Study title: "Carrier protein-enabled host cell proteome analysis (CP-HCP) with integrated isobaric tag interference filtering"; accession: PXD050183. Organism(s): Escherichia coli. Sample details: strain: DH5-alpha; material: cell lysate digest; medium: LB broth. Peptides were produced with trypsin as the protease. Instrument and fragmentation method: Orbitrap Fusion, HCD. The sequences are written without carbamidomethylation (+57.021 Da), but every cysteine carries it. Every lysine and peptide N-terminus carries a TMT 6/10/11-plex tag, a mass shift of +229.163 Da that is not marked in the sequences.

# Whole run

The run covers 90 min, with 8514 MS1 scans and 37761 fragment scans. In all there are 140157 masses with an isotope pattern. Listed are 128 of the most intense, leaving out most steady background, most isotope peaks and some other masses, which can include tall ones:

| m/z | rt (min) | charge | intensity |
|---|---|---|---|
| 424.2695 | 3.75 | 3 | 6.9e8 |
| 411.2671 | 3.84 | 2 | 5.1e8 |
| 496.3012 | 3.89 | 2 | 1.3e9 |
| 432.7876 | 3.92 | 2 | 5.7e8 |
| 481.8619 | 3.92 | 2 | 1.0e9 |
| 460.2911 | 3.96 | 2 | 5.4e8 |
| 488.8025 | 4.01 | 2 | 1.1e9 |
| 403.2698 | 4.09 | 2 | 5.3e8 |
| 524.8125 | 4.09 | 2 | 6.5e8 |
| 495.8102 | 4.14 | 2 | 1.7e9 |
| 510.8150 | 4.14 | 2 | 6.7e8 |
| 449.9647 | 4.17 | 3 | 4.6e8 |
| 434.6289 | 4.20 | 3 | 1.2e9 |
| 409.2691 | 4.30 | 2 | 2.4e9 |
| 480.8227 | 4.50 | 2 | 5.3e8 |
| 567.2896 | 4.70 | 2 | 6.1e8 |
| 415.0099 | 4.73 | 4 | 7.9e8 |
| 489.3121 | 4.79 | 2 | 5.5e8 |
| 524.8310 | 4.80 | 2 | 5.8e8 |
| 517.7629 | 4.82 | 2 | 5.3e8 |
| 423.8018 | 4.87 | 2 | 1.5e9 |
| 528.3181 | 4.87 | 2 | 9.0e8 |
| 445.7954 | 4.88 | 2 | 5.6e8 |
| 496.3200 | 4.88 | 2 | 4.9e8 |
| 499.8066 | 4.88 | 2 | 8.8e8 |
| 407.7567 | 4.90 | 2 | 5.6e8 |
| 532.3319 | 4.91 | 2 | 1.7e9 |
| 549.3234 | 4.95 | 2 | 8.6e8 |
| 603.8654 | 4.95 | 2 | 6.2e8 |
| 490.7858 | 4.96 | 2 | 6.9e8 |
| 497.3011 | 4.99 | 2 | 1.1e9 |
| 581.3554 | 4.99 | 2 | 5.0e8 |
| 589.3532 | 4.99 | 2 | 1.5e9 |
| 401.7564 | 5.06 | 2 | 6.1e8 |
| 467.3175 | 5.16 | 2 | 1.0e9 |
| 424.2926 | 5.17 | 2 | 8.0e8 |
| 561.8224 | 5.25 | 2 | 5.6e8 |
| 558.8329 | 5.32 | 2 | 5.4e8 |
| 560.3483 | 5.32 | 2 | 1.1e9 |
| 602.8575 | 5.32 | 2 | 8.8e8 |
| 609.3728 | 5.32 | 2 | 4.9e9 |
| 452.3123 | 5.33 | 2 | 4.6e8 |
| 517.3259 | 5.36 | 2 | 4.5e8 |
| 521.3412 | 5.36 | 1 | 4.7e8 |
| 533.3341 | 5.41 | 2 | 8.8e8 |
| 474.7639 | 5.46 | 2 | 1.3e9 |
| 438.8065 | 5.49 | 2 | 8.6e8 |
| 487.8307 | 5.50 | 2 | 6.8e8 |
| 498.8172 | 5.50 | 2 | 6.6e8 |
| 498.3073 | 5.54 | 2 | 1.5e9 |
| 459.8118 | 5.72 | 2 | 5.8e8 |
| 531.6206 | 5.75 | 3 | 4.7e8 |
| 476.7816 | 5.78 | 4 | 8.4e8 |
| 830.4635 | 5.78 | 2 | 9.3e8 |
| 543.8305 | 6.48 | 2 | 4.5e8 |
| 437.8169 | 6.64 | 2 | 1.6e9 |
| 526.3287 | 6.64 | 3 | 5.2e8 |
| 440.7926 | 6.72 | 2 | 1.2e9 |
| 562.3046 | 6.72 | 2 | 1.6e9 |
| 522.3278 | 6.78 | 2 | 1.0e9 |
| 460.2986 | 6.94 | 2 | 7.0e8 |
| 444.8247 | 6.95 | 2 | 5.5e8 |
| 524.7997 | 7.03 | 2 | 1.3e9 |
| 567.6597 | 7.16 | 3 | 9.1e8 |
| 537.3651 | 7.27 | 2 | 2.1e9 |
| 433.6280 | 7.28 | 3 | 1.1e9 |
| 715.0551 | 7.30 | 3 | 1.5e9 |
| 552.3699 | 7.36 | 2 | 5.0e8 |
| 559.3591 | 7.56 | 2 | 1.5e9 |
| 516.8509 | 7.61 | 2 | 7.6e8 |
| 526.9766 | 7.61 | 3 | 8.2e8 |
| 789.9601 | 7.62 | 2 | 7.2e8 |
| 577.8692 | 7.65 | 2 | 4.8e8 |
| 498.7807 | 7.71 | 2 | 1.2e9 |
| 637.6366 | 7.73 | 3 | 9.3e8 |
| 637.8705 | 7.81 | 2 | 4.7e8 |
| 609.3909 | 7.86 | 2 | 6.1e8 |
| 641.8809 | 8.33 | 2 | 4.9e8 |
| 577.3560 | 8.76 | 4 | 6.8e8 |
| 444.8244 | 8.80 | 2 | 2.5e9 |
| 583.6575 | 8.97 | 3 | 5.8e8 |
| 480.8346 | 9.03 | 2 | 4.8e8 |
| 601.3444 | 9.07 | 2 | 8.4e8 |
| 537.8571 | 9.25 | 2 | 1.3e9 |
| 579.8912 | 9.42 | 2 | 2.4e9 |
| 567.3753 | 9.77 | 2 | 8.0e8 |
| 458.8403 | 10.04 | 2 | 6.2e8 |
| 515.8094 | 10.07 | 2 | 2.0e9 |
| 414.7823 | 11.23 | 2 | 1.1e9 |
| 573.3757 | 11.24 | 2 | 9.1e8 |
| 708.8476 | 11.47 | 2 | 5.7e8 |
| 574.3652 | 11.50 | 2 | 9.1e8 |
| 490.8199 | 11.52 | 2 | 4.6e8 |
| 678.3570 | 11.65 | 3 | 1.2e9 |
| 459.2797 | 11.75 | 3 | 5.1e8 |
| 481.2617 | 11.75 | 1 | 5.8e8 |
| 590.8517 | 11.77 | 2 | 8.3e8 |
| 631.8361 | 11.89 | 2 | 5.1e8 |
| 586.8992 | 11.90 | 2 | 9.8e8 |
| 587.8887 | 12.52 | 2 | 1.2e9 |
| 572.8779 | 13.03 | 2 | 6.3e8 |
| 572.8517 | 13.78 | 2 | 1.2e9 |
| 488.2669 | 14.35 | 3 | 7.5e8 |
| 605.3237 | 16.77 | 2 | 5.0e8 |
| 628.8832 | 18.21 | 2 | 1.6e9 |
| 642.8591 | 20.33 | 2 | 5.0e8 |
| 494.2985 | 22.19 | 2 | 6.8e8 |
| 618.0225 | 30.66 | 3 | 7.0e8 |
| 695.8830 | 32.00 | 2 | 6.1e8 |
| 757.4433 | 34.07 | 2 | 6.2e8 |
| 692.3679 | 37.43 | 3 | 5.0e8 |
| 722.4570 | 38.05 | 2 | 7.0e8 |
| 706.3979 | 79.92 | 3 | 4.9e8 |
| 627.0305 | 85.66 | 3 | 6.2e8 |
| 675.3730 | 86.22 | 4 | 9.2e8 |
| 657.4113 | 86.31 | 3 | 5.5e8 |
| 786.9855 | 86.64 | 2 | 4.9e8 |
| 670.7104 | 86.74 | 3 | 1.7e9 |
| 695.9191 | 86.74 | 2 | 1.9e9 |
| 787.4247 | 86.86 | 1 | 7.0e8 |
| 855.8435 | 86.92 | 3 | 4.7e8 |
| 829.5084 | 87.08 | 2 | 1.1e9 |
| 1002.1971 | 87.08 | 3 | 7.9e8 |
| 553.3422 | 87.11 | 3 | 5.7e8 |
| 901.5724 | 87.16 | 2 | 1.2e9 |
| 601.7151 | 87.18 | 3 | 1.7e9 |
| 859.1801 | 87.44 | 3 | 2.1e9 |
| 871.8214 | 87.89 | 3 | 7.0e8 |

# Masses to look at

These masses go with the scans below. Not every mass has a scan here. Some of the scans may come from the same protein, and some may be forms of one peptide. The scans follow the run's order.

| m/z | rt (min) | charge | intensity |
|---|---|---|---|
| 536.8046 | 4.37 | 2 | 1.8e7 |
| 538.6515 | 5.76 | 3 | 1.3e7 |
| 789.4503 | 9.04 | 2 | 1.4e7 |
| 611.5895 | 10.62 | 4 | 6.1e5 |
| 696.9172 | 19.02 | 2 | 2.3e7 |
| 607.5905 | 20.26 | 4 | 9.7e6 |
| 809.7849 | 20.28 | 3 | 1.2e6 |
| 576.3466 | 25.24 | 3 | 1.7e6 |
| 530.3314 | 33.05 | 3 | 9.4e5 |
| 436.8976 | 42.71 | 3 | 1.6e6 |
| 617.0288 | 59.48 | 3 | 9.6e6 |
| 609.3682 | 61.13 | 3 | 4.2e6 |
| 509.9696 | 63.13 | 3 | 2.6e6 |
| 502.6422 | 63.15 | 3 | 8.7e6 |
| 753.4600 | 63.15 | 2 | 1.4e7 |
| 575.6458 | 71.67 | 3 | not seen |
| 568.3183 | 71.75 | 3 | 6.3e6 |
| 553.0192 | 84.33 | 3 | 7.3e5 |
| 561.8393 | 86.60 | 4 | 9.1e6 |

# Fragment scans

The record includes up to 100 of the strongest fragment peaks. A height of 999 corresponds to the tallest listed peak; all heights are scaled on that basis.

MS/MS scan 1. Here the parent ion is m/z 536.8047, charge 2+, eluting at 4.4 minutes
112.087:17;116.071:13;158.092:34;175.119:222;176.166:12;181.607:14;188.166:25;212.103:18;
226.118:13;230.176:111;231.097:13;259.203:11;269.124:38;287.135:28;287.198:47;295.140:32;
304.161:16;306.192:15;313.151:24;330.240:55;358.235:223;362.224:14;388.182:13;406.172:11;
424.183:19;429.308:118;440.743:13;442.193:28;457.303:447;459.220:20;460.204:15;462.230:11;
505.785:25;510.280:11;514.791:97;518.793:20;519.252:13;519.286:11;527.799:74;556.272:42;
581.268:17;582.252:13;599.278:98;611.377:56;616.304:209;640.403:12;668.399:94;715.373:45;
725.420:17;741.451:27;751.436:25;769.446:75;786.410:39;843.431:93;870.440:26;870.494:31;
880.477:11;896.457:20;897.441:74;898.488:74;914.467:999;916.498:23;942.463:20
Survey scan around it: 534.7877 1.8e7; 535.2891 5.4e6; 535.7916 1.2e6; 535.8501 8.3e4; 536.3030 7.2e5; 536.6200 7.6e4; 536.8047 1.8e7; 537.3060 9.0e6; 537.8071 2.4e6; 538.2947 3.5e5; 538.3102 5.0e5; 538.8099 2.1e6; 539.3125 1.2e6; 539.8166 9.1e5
Ion assignments: y1 +R (175.119); y2 +E (304.161); y4 +GT (462.230); y5 +G (519.252); y6 +P (616.304); y7 +V (715.373); y8 +A (786.410); b5 (611.377); b6 +G (668.399); b7 +T (769.446); b8 +E (898.488); y1-17 (158.092); y2-17 (287.135); y3-17 (388.182); y6-17 (599.278); b7-18 (751.436); b8-18 (880.477); a8 (870.494); p-18^2+ (527.799); internal-PGG (212.103); internal-TE (231.097); internal-PGGT (313.151); internal-PGGTE (442.193); imm R-17 (112.087)
Candidate: GAVPGGTER [high]
Protein: Selenide, water dikinase (selD, P16456)

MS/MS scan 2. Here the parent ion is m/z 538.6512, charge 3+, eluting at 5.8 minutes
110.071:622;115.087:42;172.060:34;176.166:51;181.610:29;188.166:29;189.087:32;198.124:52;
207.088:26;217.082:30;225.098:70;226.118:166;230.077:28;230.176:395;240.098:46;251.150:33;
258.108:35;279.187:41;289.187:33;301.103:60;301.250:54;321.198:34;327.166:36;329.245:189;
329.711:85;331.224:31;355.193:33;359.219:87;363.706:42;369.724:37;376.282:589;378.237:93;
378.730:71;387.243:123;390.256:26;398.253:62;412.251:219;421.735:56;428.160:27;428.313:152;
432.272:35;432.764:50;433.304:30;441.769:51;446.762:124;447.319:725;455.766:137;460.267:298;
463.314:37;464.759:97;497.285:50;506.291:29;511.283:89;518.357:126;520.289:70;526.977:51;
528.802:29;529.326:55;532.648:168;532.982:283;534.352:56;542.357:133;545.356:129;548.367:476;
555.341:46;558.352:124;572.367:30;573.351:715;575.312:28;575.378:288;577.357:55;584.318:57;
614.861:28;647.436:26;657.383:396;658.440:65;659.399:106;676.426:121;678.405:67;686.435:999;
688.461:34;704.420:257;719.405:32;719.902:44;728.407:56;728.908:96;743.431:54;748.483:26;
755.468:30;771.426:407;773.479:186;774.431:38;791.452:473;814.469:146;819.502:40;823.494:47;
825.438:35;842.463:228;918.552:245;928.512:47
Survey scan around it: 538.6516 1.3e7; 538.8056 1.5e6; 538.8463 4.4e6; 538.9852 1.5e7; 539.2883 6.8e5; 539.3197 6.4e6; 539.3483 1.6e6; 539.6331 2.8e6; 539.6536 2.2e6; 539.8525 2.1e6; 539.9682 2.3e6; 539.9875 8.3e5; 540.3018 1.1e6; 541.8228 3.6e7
Ion assignments: y1 +K (376.282); y2 +A (447.319); y3 +Q (575.378); y4 +E (704.420); y5 +S (791.452); y6 +H (928.512); y6^2+ (464.759); b1 +E (359.219); b2 +T (460.267); b3 +I (573.351); b4 +L (686.435); b5 +H (823.494); b5^2+ (412.251); b6^2+ +S (455.766); b7^2+ +E (520.289); b8^2+ +Q (584.318); y3-17 (558.352); y5-17 (774.431); b3-18 (555.341); b6-18^2+ (446.762); b7-18^2+ (511.283); b8-18^2+ (575.312); a1 (331.224); a2 (432.272); a3 (545.356); a4 (658.440); p-18^3+ (532.648); p-17^3+ (532.982); internal-SE-28 (189.087); internal-HS-18 (207.088); internal-SE (217.082); internal-HS (225.098); internal-EQ-18 (240.098); internal-LH (251.150); internal-EQ (258.108); imm H (110.071)
Candidate: ETILHSEQAK [high]
Protein: Selenide, water dikinase (selD, P16456)

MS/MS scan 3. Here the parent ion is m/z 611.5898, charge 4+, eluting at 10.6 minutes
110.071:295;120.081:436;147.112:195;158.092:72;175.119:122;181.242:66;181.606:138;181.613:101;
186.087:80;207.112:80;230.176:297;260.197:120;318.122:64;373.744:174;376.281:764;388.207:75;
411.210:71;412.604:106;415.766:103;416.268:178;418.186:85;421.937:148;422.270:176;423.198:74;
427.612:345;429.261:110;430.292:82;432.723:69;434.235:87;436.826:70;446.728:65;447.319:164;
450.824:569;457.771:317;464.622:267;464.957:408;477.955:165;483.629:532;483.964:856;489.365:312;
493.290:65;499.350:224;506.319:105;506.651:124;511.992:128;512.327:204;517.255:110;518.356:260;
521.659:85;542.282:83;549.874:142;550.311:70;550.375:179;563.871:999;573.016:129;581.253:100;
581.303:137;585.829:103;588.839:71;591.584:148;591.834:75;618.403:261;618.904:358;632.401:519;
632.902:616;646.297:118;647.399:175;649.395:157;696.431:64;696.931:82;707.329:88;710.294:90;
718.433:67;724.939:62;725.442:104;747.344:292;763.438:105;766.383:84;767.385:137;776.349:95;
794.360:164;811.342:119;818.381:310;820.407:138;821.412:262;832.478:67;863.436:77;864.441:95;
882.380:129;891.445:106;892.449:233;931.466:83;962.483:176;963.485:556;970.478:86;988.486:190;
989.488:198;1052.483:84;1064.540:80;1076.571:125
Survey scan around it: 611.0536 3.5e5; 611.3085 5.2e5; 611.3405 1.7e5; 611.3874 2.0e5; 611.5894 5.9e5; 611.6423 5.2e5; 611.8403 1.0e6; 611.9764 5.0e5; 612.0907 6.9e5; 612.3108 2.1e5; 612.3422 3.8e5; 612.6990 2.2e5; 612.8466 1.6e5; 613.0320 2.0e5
Ion assignments: y1 +R (175.119); y4 +VM[Oxidation]C (581.253); y5 +E (710.294); y6 +T (811.342); y7 +A (882.380); y9 +GL (1052.483); b2 +SL (430.292); b4^2+ +LK (450.824); b5^2+ +P (499.350); b6^2+ +E (563.871); b7^2+ +H (632.401); b7^3+ (421.937); b8^2+ +Q (696.431); b8^3+ (464.622); b9^2+ +G (724.939); b9^3+ (483.629); y1-17 (158.092); y2-17 (318.122); y3-64 (418.186); imm H (110.071); b7^3+ isotope (422.270); b8^3+ isotope (464.957); b9^3+ isotope (483.964); b7^2+ isotope (632.902); b8^2+ isotope (696.931); b9^2+ isotope (725.442)
Candidate: SLLKPEHQGLATEVM[Oxidation]CR [high]
Protein: Selenide, water dikinase (selD, P16456)
Likely co-fragmented peptide: M[Oxidation]NDTSFENCIK, charge 3, m/z 611.64; its peaks: y1 (376.281); y2 (489.365); y3 (649.395); b4 (707.329); y4 (763.438); b5 (794.360)

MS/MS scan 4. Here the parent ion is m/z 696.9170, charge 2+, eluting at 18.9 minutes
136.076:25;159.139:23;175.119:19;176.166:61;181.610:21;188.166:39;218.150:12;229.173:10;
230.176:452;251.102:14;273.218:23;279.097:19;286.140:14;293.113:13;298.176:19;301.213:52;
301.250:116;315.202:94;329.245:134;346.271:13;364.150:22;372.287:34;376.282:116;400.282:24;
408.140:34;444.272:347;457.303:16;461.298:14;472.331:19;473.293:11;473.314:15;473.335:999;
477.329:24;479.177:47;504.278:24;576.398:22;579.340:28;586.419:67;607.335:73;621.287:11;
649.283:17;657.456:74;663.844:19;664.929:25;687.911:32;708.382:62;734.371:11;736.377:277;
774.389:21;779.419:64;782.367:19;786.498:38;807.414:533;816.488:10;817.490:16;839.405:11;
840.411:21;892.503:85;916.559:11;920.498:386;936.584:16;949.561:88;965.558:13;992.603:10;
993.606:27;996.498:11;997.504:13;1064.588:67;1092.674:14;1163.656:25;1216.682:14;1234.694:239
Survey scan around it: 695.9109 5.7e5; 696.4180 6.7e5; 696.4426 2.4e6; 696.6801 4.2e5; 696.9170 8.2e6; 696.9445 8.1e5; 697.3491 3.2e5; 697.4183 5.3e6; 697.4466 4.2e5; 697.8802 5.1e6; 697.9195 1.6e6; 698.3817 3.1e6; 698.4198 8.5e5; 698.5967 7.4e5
Ion assignments: y1 +K (376.282); y2 +P (473.335); y3 +I (586.419); y4 +A (657.456); y5 +E (786.498); y6 +Y (949.561); y7 +D (1064.588); b1 +V (329.245); b2 +D (444.272); b3 +Y (607.335); b4 +E (736.377); b5 +A (807.414); b6 +I (920.498); a1 (301.250); a3 (579.340); a4 (708.382); a5 (779.419); a6 (892.503); p-18^2+ (687.911); imm Y (136.076)
Candidate: VDYEAIPK [high]
Protein: Selenide, water dikinase (selD, P16456)

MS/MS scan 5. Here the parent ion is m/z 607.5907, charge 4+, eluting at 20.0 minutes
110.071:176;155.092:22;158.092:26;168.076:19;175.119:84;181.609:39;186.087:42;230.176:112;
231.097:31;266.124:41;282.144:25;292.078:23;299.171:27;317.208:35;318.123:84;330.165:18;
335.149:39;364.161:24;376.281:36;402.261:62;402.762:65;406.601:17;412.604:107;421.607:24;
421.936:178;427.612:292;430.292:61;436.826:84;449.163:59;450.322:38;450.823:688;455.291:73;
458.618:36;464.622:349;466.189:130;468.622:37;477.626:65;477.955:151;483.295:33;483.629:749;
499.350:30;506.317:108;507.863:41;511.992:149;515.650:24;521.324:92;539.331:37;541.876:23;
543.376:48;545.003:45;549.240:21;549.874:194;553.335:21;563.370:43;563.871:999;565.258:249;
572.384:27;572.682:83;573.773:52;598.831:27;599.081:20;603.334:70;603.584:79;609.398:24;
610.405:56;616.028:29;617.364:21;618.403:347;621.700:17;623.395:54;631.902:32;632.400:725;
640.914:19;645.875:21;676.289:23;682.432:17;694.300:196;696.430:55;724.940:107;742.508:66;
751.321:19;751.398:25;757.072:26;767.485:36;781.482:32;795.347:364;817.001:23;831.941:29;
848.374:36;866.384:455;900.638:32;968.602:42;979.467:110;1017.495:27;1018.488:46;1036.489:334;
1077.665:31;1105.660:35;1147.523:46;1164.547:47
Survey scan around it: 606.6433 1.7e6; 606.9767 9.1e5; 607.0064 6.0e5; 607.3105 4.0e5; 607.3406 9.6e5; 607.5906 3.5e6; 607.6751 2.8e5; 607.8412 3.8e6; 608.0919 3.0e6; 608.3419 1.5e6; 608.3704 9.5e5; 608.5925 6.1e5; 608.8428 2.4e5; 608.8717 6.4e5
Against scan 3, this peptide measures about 16.00 Da lighter. Shared peaks include that scan's b6^2+, b7^2+, b7^3+, b8^2+, b8^3+, b9^2+, b9^3+ and y1. Moved by the same mass: scan 3's y4 to 565.258, y5 to 694.300, y6 to 795.347, y7 to 866.384, y9 to 1036.489.
Ion assignments: y1 +R (175.119); y2 +C (335.149); y2^2+ (168.076); y3 +M (466.189); y4 +V (565.258); y5 +E (694.300); y6 +T (795.347); y7 +A (866.384); y8 +L (979.467); y9 +G (1036.489); y10 +Q (1164.547); b1 +S (317.208); b2 +L (430.292); b3 +L (543.376); b4 +K (900.638); b4^2+ (450.823); b5^2+ +P (499.350); b6^2+ +E (563.871); b7^2+ +H (632.400); b7^3+ (421.936); b8^2+ +Q (696.430); b8^3+ (464.622); b9^2+ +G (724.940); b9^3+ (483.629); b10^2+ +L (781.482); b10^3+ (521.324); b11^2+ +A (817.001); b11^3+ (545.003); b13^3+ +TE (621.700); y1-17 (158.092); y2-17 (318.123); y3-17 (449.163); y5-18 (676.289); y7-18 (848.374); y9-18 (1018.488); y10-17 (1147.523); y10-18^2+ (573.773); b7-18^2+ (623.395); p-17^4+ (603.334); internal-QG (186.087); internal-TE (231.097); internal-HQ (266.124); internal-MC (292.078); internal-QGL (299.171); internal-TEV (330.165); internal-PEH (364.161); imm H (110.071); p-17^4+ isotope (603.584)
Candidate: SLLKPEHQGLATEVMCR [high]
Protein: Selenide, water dikinase (selD, P16456)

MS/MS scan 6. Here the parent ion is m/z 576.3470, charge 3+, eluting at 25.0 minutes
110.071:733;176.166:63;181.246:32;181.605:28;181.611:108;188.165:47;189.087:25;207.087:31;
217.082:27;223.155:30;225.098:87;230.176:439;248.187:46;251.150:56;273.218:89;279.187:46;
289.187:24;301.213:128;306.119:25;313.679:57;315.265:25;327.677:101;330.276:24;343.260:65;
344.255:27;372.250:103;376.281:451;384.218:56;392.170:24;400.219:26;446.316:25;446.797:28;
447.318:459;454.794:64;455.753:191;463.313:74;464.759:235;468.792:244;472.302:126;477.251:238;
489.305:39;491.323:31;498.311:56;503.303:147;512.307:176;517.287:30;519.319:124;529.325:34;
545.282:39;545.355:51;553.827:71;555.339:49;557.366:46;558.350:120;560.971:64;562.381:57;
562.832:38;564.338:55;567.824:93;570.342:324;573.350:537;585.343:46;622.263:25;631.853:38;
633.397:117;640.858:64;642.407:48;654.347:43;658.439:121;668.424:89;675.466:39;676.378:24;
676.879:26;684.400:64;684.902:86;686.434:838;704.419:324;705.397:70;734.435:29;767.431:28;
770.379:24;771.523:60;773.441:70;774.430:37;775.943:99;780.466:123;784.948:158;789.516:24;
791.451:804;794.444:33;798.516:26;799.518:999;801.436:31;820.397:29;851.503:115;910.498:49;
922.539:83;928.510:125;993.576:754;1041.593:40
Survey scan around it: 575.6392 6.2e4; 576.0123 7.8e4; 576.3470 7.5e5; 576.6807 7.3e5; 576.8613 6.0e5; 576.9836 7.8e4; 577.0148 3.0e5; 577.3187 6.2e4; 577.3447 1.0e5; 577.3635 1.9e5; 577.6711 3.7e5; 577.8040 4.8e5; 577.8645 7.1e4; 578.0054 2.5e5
Against scan 2, the neutral mass is about 113.09 Da heavier. Recurring here: that scan's y1, y2, y4, y5, y6 and y6^2+. Shifted by that mass, divided by the ion's charge: scan 2's b1 to 472.302 (b2 here), b2 to 573.350 (b3 here), b3 to 686.434 (b4 here), b4 to 799.518 (b5 here), b5^2+ to 468.792 (b6^2+ here).
Ion assignments: y1 +K (376.281); y2 +A (447.318); y4 +EQ (704.419); y5 +S (791.451); y6 +H (928.510); y6^2+ (464.759); y7 +L (1041.593); b1 +L (343.260); b2 +E (472.302); b3 +T (573.350); b4 +I (686.434); b5 +L (799.518); b6^2+ +H (468.792); b7^2+ +S (512.307); b9^2+ +EQ (640.858); b10^2+ +A (676.378); y3-18 (557.366); y3-17 (558.350); y5-18 (773.441); y5-17 (774.430); y6-18 (910.498); y6-18^2+ (455.753); b3-18 (555.339); b4-18 (668.424); b7-18^2+ (503.303); b8-18^2+ (567.824); b9-18^2+ (631.853); a1 (315.265); a3 (545.355); a4 (658.439); a5 (771.523); p-18^3+ (570.342); internal-SE-28 (189.087); internal-HS-18 (207.087); internal-SE (217.082); internal-LH-28 (223.155); internal-HS (225.098); internal-LH (251.150); imm H (110.071); b10^2+ isotope (676.879)
Candidate: LETILHSEQAK [high]
Protein: Selenide, water dikinase (selD, P16456)

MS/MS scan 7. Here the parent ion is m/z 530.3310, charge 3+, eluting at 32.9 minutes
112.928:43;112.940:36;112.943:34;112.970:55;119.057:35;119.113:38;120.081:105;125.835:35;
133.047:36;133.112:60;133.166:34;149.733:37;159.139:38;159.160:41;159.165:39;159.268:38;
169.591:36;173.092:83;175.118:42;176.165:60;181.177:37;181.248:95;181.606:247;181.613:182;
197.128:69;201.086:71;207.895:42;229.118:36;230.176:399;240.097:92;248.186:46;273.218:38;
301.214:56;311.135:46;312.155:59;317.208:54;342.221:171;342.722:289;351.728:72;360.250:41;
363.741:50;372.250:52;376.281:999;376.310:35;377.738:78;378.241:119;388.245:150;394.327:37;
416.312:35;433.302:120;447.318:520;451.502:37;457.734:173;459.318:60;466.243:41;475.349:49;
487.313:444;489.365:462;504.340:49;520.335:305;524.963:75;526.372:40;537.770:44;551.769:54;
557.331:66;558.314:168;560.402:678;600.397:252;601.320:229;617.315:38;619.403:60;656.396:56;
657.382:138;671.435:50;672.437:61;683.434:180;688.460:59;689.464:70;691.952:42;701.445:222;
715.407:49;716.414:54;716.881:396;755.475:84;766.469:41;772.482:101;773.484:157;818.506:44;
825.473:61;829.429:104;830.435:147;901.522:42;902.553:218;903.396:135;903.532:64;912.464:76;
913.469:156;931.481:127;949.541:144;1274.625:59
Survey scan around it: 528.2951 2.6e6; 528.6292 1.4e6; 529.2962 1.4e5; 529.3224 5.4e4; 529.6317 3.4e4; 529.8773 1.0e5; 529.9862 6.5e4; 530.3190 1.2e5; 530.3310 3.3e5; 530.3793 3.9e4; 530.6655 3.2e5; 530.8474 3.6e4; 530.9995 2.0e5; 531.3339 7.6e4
Ion assignments: y1 +K (376.281); y2 +L (489.365); y3 +A (560.402); y4 +Q (688.460); b1 +S (317.208); b2 +A (388.245); b3 +V (487.313); b4 +L (600.397); b5 +T (701.445); b6 +A (772.482); b7 +E (901.522); y4-17 (671.435); b5-18 (683.434); a2 (360.250); a3 (459.318)
Candidate: SAVLTAEQALK [high]
Protein: Medium/long-chain acyl-CoA thioesterase YigI (yigI, P0ADP2)

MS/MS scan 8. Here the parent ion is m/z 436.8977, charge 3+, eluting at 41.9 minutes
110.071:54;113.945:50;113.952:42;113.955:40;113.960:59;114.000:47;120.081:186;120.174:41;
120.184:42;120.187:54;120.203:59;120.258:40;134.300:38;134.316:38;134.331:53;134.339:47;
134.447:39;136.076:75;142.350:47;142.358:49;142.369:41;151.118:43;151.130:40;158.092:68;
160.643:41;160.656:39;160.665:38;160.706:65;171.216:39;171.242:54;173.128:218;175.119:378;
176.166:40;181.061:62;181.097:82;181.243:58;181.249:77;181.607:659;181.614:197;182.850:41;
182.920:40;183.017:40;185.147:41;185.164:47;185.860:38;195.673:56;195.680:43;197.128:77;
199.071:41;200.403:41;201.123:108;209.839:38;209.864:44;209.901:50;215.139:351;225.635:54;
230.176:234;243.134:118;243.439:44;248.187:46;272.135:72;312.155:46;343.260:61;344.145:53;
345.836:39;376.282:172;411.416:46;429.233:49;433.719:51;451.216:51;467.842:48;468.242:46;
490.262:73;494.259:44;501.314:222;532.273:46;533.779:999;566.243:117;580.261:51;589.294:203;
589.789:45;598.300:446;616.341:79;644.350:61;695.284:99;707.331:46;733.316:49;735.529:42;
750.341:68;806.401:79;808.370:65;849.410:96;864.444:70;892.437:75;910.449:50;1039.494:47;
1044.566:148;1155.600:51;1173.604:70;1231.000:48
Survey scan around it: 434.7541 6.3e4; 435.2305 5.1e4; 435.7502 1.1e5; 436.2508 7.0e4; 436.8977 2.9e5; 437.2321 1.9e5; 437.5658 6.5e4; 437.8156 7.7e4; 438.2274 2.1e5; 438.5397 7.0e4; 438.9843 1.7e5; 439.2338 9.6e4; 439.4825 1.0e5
Ion assignments: none
Candidate: not identified

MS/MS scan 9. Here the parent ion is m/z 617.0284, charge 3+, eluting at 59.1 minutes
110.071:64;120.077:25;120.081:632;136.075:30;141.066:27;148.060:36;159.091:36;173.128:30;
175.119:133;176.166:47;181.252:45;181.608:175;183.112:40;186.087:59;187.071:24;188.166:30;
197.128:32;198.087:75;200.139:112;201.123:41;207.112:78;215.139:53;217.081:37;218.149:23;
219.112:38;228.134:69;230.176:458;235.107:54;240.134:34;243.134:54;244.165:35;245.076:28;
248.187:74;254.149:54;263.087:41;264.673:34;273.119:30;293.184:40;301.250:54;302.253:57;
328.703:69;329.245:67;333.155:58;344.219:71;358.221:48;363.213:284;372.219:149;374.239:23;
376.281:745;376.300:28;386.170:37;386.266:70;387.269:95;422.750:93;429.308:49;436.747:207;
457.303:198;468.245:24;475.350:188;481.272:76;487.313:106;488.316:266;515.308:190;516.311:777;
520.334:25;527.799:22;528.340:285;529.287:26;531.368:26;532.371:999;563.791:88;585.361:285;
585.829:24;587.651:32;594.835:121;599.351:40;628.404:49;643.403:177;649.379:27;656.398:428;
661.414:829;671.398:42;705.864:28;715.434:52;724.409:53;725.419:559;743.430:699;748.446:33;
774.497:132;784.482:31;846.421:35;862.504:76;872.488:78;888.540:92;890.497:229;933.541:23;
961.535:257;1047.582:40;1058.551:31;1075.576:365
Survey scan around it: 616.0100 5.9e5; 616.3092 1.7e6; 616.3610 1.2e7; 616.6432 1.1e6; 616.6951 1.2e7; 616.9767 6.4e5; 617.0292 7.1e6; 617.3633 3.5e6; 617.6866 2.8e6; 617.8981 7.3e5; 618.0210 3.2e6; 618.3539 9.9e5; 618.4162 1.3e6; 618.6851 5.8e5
Ion assignments: y1 +K (376.281); y2 +V (475.350); y3 +G (532.371); y4 +E (661.414); y5 +I (774.497); y6 +N (888.540); b1 +N (344.219); b2 +I (457.303); b3 +A (528.340); b4 +G (585.361); b5 +A (656.398); b6 +S (743.430); b7 +F (890.497); b8 +A (961.535); b9 +N (1075.576); y4-18 (643.403); b6-18 (725.419); b7-18 (872.488); b9-17 (1058.551); a2 (429.308); a5 (628.404); a6 (715.434); a7 (862.504); a8 (933.541); a9 (1047.582); internal-AN (186.087); internal-EG (187.071); internal-NI-28 (200.139); internal-SF-28 (207.112); internal-IE-28 (215.139); internal-FA (219.112); internal-NI (228.134); internal-SF (235.107); internal-IE (243.134); imm F (120.081)
Candidate: NIAGASFANIEGVK [high]
Protein: Selenide, water dikinase (selD, P16456)

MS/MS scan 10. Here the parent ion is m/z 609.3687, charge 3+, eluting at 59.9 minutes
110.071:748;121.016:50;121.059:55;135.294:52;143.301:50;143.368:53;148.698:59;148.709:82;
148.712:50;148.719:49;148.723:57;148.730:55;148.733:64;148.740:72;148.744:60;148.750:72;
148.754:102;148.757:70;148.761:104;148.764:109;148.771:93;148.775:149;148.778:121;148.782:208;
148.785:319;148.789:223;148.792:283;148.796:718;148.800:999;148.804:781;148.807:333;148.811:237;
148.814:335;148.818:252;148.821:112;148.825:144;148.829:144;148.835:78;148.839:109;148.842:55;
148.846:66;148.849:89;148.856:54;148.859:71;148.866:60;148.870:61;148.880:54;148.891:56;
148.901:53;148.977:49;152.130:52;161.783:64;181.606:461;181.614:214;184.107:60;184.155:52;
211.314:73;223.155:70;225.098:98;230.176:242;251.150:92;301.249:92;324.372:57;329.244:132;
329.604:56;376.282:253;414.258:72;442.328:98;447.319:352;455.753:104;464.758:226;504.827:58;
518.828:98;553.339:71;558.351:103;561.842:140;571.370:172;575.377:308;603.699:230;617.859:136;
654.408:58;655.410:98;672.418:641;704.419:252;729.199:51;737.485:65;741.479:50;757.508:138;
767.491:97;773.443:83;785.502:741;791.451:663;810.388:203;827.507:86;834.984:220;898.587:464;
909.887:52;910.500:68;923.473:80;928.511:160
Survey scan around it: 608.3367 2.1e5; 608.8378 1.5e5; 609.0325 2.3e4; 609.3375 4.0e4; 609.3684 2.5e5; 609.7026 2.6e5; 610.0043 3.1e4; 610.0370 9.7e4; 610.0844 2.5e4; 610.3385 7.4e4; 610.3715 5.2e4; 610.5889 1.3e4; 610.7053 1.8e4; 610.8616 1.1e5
Compared with scan 6, the neutral mass is about 99.07 Da heavier. Recurring here: scan 6's y1, y2, y4, y5, y6 and y6^2+. Moved by the same mass: that scan's b1 to 442.328 (b2 here), b2 to 571.370 (b3 here), b3 to 672.418 (b4 here), b4 to 785.502 (b5 here), b5 to 898.587 (b6 here).
Ion assignments: y1 +K (376.282); y2 +A (447.319); y3 +Q (575.377); y4 +E (704.419); y5 +S (791.451); y6 +H (928.511); y6^2+ (464.758); b1 +V (329.244); b2 +L (442.328); b3 +E (571.370); b4 +T (672.418); b5 +I (785.502); b6 +L (898.587); b8^2+ +HS (561.842); y3-17 (558.351); y5-18 (773.443); y6-18 (910.500); y6-18^2+ (455.753); b4-18 (654.408); b5-18 (767.491); a1 (301.249); a5 (757.508); p-17^3+ (603.699); imm H (110.071)
Candidate: VLETILHSEQAK [high]
Protein: Selenide, water dikinase (selD, P16456)

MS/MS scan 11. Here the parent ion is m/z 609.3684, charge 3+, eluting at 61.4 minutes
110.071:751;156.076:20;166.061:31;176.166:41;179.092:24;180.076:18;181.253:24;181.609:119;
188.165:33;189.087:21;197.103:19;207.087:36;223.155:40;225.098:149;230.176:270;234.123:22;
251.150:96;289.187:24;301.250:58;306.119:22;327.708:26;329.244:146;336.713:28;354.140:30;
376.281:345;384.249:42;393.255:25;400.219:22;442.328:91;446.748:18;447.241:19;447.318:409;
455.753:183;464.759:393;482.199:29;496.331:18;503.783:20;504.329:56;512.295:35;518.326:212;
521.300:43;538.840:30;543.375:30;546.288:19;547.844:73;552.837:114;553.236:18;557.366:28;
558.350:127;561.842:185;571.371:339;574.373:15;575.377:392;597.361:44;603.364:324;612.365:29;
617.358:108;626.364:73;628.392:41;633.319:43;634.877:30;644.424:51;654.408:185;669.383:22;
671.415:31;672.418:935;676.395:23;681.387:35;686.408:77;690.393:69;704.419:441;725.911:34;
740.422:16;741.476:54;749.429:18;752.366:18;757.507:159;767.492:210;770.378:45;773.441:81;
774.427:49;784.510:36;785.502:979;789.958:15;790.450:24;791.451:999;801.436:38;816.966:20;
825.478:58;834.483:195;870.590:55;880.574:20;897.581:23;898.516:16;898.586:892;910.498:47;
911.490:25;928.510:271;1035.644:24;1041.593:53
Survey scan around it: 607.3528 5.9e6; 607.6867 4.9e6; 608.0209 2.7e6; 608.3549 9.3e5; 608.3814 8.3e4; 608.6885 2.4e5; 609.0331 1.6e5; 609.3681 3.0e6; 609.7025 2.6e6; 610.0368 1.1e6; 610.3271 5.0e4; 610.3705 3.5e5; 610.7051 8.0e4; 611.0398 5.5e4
Same precursor as scan 10, but 2 min later. Recurring here: scan 10's b8^2+, y1, y2, y3, y4, y5, y6 and y6^2+.
Ion assignments: y1 +K (376.281); y2 +A (447.318); y3 +Q (575.377); y4 +E (704.419); y5 +S (791.451); y6 +H (928.510); y6^2+ (464.759); y7 +L (1041.593); y7^2+ (521.300); y11^2+ (749.429); b1 +V (329.244); b2 +L (442.328); b3 +E (571.371); b4 +T (672.418); b5 +I (785.502); b6 +L (898.586); b7 +H (1035.644); b7^2+ (518.326); b8^2+ +S (561.842); b9^2+ +E (626.364); b10^2+ +Q (690.393); b11^2+ +A (725.911); y3-18 (557.366); y3-17 (558.350); y4-18 (686.408); y5-18 (773.441); y5-17 (774.427); y6-18 (910.498); y6-17 (911.490); y6-18^2+ (455.753); y7-18^2+ (512.295); y11-18^2+ (740.422); b4-18 (654.408); b5-18 (767.492); b6-18 (880.574); b8-18^2+ (552.837); b9-18^2+ (617.358); b10-18^2+ (681.387); a1 (301.250); a3 (543.375); a4 (644.424); a5 (757.507); a6 (870.590); p-18^3+ (603.364); internal-HS-28 (197.103); internal-HS-18 (207.087); internal-LH-28 (223.155); internal-HS (225.098); internal-LH (251.150); internal-HSE (354.140); internal-HSEQ (482.199); imm H (110.071)
Candidate: VLETILHSEQAK [high]
Protein: Selenide, water dikinase (selD, P16456)

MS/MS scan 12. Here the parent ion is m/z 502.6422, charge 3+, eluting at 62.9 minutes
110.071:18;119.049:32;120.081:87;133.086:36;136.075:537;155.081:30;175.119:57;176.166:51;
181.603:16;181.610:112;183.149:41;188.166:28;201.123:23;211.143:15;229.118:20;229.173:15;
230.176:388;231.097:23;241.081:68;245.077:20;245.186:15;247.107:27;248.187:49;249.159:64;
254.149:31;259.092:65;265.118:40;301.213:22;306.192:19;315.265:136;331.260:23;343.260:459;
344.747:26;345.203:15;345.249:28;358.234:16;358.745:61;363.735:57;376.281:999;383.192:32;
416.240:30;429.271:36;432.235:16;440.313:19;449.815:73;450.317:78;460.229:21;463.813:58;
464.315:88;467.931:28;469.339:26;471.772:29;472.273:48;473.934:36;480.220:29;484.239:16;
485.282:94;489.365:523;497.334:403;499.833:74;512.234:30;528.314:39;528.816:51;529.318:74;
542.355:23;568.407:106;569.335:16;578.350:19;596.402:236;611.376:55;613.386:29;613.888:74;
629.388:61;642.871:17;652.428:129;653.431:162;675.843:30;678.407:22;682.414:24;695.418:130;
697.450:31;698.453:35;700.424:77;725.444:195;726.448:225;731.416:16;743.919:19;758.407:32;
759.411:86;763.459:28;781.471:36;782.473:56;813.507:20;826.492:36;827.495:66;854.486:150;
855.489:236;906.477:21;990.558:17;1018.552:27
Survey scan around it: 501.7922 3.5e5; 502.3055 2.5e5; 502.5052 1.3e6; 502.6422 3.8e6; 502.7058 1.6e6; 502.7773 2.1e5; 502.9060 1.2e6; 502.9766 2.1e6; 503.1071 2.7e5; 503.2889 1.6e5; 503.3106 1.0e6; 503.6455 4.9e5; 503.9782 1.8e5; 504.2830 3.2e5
Ion assignments: y1 +K (376.281); y2 +I (489.365); y2^2+ (245.186); y3 +Y (652.428); y4 +E (781.471); b1 +L (343.260); b2 +P (440.313); b3 +G (497.334); b4 +V (596.402); b5 +E (725.444); b6 +E (854.486); y4-18 (763.459); a1 (315.265); a3 (469.339); a4 (568.407); a5 (697.450); a6 (826.492); imm Y (136.075)
Candidate: LPGVEEYIK [high]
Protein: Selenide, water dikinase (selD, P16456)

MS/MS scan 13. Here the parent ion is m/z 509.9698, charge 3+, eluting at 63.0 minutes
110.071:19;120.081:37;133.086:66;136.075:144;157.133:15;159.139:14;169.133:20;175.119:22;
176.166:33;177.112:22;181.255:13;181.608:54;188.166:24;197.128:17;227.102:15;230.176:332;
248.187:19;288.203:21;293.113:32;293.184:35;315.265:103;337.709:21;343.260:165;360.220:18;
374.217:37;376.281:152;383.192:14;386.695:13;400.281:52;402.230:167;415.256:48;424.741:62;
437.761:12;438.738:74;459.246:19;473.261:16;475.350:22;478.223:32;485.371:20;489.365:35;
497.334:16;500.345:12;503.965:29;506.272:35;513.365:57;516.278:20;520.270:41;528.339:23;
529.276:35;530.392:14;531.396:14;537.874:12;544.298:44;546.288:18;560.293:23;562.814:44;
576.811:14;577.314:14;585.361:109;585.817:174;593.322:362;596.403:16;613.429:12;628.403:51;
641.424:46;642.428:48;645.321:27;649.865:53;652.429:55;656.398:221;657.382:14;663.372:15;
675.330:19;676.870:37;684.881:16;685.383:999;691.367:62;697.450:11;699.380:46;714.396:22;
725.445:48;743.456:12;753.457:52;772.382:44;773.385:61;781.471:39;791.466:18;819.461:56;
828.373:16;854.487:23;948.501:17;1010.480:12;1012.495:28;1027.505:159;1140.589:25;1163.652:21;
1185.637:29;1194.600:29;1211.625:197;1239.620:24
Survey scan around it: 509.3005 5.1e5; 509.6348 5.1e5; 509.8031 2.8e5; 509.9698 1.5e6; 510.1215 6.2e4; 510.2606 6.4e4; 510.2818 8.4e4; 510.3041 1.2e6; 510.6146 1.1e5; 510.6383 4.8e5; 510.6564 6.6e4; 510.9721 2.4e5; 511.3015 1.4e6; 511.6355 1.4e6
Compared with scan 12, the neutral mass is about 21.98 Da heavier. Shared peaks include scan 12's b1, b3, b4, b5, y1, y2 and y3.
Ion assignments: y1 +K (376.281); y2 +I (489.365); y3 +Y (652.429); y4^2+ +E[Cation:Na] (402.230); y6^2+ +VE (516.278); y8 +PG (1185.637); y8^2+ (593.322); b1 +L (343.260); b3 +PG (497.334); b4 +V (596.403); b5 +E (725.445); a1 (315.265); a5 (697.450); p-18^3+ (503.965); imm Y (136.075)
Candidate: LPGVEEYIK and a sodium ion in place of a proton (+21.982 Da), position not fixed by the fragments [fairly high]
Protein: Selenide, water dikinase (selD, P16456)

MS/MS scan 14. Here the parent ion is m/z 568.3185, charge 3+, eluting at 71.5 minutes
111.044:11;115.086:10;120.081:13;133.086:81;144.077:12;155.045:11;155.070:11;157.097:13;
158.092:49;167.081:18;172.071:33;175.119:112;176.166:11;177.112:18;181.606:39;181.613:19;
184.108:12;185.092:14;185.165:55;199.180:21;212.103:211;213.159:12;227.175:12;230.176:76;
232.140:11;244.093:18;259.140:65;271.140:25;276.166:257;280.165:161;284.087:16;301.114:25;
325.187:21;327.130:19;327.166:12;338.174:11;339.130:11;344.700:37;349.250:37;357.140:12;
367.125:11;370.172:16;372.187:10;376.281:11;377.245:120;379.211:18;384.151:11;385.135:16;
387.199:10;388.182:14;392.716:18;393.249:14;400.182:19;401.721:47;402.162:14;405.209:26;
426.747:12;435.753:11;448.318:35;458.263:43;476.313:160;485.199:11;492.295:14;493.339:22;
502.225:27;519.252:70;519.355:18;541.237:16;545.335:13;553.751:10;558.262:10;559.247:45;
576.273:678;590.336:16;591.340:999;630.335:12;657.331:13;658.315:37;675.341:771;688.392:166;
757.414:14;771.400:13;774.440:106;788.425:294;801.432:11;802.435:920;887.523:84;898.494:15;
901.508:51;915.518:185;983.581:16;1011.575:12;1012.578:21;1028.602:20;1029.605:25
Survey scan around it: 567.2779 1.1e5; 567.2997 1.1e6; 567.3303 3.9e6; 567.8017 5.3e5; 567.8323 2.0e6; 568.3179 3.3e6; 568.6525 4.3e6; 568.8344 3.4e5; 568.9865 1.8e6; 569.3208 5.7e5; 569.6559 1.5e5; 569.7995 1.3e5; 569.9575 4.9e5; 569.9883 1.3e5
Ion assignments: y1 +R (175.119); y2 +T (276.166); y3 +E (405.209); y4 +N (519.252); y5 +G (576.273); y6 +V (675.341); y6^2+ (338.174); y7 +L (788.425); y8 +L (901.508); b3 +FVD (591.340); b4 +P (688.392); b5 +N (802.435); b6 +L (915.518); b7 +L (1028.602); y1-17 (158.092); y2-17 (259.140); y3-18 (387.199); y3-17 (388.182); y4-17 (502.225); y5-18 (558.262); y5-17 (559.247); y6-18 (657.331); y6-17 (658.315); y7-17 (771.400); b6-17 (898.494); b7-17 (1011.575); a6 (887.523); internal-GN-28 (144.077); internal-VG (157.097); internal-GN (172.071); internal-PN-28 (184.108); internal-LV-28 (185.165); internal-LL-28 (199.180); internal-PN (212.103); internal-LV (213.159); internal-LL (227.175); internal-NE (244.093); internal-VGN (271.140); internal-GNE (301.114); internal-PNL (325.187); internal-DPN (327.130); internal-VGNE (400.182); internal-GNET (402.162); imm F (120.081); b7 isotope (1029.605)
Candidate: FVDPNLLVGNETR [high]
Protein: Selenide, water dikinase (selD, P16456)

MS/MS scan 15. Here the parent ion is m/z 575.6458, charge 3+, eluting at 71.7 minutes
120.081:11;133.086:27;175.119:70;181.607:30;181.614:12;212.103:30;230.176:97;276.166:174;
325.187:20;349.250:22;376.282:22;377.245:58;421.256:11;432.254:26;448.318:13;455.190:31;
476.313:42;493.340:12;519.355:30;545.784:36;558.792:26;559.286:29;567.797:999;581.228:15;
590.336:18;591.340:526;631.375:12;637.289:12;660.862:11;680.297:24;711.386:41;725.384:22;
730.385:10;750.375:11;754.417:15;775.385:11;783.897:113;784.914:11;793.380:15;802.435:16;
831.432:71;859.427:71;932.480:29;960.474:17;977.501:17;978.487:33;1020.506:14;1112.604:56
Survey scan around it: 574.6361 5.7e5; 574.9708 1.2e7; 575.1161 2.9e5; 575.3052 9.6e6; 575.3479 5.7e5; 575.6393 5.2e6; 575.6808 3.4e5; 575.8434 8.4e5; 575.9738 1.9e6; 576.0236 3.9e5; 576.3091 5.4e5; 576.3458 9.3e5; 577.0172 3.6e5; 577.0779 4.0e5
Relative to scan 14, this peptide measures about 21.98 Da heavier. Shared peaks include scan 14's b3, b5, y1 and y2.
Ion assignments: y1 +R (175.119); y2 +T (276.166); y10^2+ (567.797); b1 +F (377.245); b2 +V (476.313); b3 +D (591.340); b5 +PN (802.435); y5-17 (581.228); y6-17 (680.297); y7-17 (793.380); y9-17 (1020.506); y10-18^2+ (558.792); y10-17^2+ (559.286); a1 (349.250); a2 (448.318); internal-PN (212.103); internal-PNL (325.187); imm F (120.081)
Candidate: FVDPNLLVGNETR with a sodium ion in place of a proton (+21.982 Da) (unlocalised) [fairly high]
Protein: Selenide, water dikinase (selD, P16456)

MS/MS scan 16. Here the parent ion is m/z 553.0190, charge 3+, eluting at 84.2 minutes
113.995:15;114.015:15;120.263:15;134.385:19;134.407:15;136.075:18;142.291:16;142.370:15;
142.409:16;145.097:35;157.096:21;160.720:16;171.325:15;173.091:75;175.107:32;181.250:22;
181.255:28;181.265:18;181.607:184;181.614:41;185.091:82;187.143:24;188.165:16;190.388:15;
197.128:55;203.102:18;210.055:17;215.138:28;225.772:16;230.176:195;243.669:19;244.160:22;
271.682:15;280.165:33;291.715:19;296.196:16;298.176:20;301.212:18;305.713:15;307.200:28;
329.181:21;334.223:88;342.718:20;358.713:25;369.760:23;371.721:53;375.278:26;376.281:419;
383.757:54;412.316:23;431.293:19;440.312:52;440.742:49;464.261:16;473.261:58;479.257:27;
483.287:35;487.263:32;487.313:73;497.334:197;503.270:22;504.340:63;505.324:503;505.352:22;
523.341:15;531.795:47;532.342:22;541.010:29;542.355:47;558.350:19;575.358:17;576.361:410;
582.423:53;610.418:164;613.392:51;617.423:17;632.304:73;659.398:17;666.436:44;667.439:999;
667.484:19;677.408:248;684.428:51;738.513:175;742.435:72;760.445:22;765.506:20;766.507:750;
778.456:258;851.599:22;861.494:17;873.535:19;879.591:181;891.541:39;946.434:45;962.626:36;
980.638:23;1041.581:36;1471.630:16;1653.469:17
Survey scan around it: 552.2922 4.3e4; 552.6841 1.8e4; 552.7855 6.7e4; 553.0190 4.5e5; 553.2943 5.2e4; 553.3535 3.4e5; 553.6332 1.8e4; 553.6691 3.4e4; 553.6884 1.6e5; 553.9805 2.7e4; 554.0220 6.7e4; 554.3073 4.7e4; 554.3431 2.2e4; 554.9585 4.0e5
Ion assignments: y1 +K (376.281); y2 +E (505.324); y3 +A (576.361); y4 +T (677.408); y5 +T (778.456); y6 +L (891.541); b2 +PL (440.312); b3 +G (497.334); b4 +I (610.418); b5 +G (667.439); b6 +V (766.507); b7 +L (879.591); b8 +T (980.638); y2-18 (487.313); y2-18^2+ (244.160); y3-18 (558.350); y4-18 (659.398); y5-18 (760.445); y6-18 (873.535); b8-18 (962.626); a2 (412.316); a4 (582.423); a6 (738.513); a7 (851.599); internal-TA-28 (145.097); internal-GV (157.096); internal-TA (173.091)
Candidate: PLGIGVLTTAEK [high]
Protein: Selenide, water dikinase (selD, P16456)

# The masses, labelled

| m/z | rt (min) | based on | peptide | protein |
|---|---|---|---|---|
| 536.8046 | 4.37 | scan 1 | GAVPGGTER | selD |
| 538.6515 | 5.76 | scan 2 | ETILHSEQAK | selD |
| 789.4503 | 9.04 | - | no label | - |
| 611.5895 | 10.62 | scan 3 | SLLKPEHQGLATEVM[Oxidation]CR | selD |
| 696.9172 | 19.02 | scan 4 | VDYEAIPK | selD |
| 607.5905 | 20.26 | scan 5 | SLLKPEHQGLATEVMCR | selD |
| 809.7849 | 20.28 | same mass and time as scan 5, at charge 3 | SLLKPEHQGLATEVMCR | selD |
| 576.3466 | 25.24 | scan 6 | LETILHSEQAK | selD |
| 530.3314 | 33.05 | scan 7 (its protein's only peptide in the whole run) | SAVLTAEQALK | yigI (rests on one peptide) |
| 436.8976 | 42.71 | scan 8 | no label | - |
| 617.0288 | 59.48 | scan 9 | NIAGASFANIEGVK | selD |
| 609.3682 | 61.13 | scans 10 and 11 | VLETILHSEQAK | selD |
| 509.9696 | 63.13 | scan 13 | LPGVEEYIK with a sodium ion in place of a proton (+21.982 Da); the site is not settled | selD |
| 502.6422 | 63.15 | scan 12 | LPGVEEYIK | selD |
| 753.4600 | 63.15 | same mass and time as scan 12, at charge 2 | LPGVEEYIK | selD |
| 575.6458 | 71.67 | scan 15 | FVDPNLLVGNETR plus a sodium ion in place of a proton (+21.982 Da), site not determined | selD |
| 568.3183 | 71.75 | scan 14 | FVDPNLLVGNETR | selD |
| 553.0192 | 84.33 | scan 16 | PLGIGVLTTAEK | selD |
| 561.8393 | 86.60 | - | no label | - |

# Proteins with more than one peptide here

- Scans 1, 2, 3, 4, 5, 6, 9, 10, 11, 12, 13, 14, 15 and 16: 10 peptides of Selenide, water dikinase (selD, P16456). These scans cover residues 25-49, 179-190, 192-208, 210-223, 250-266 and 268-276 of its 347 residues.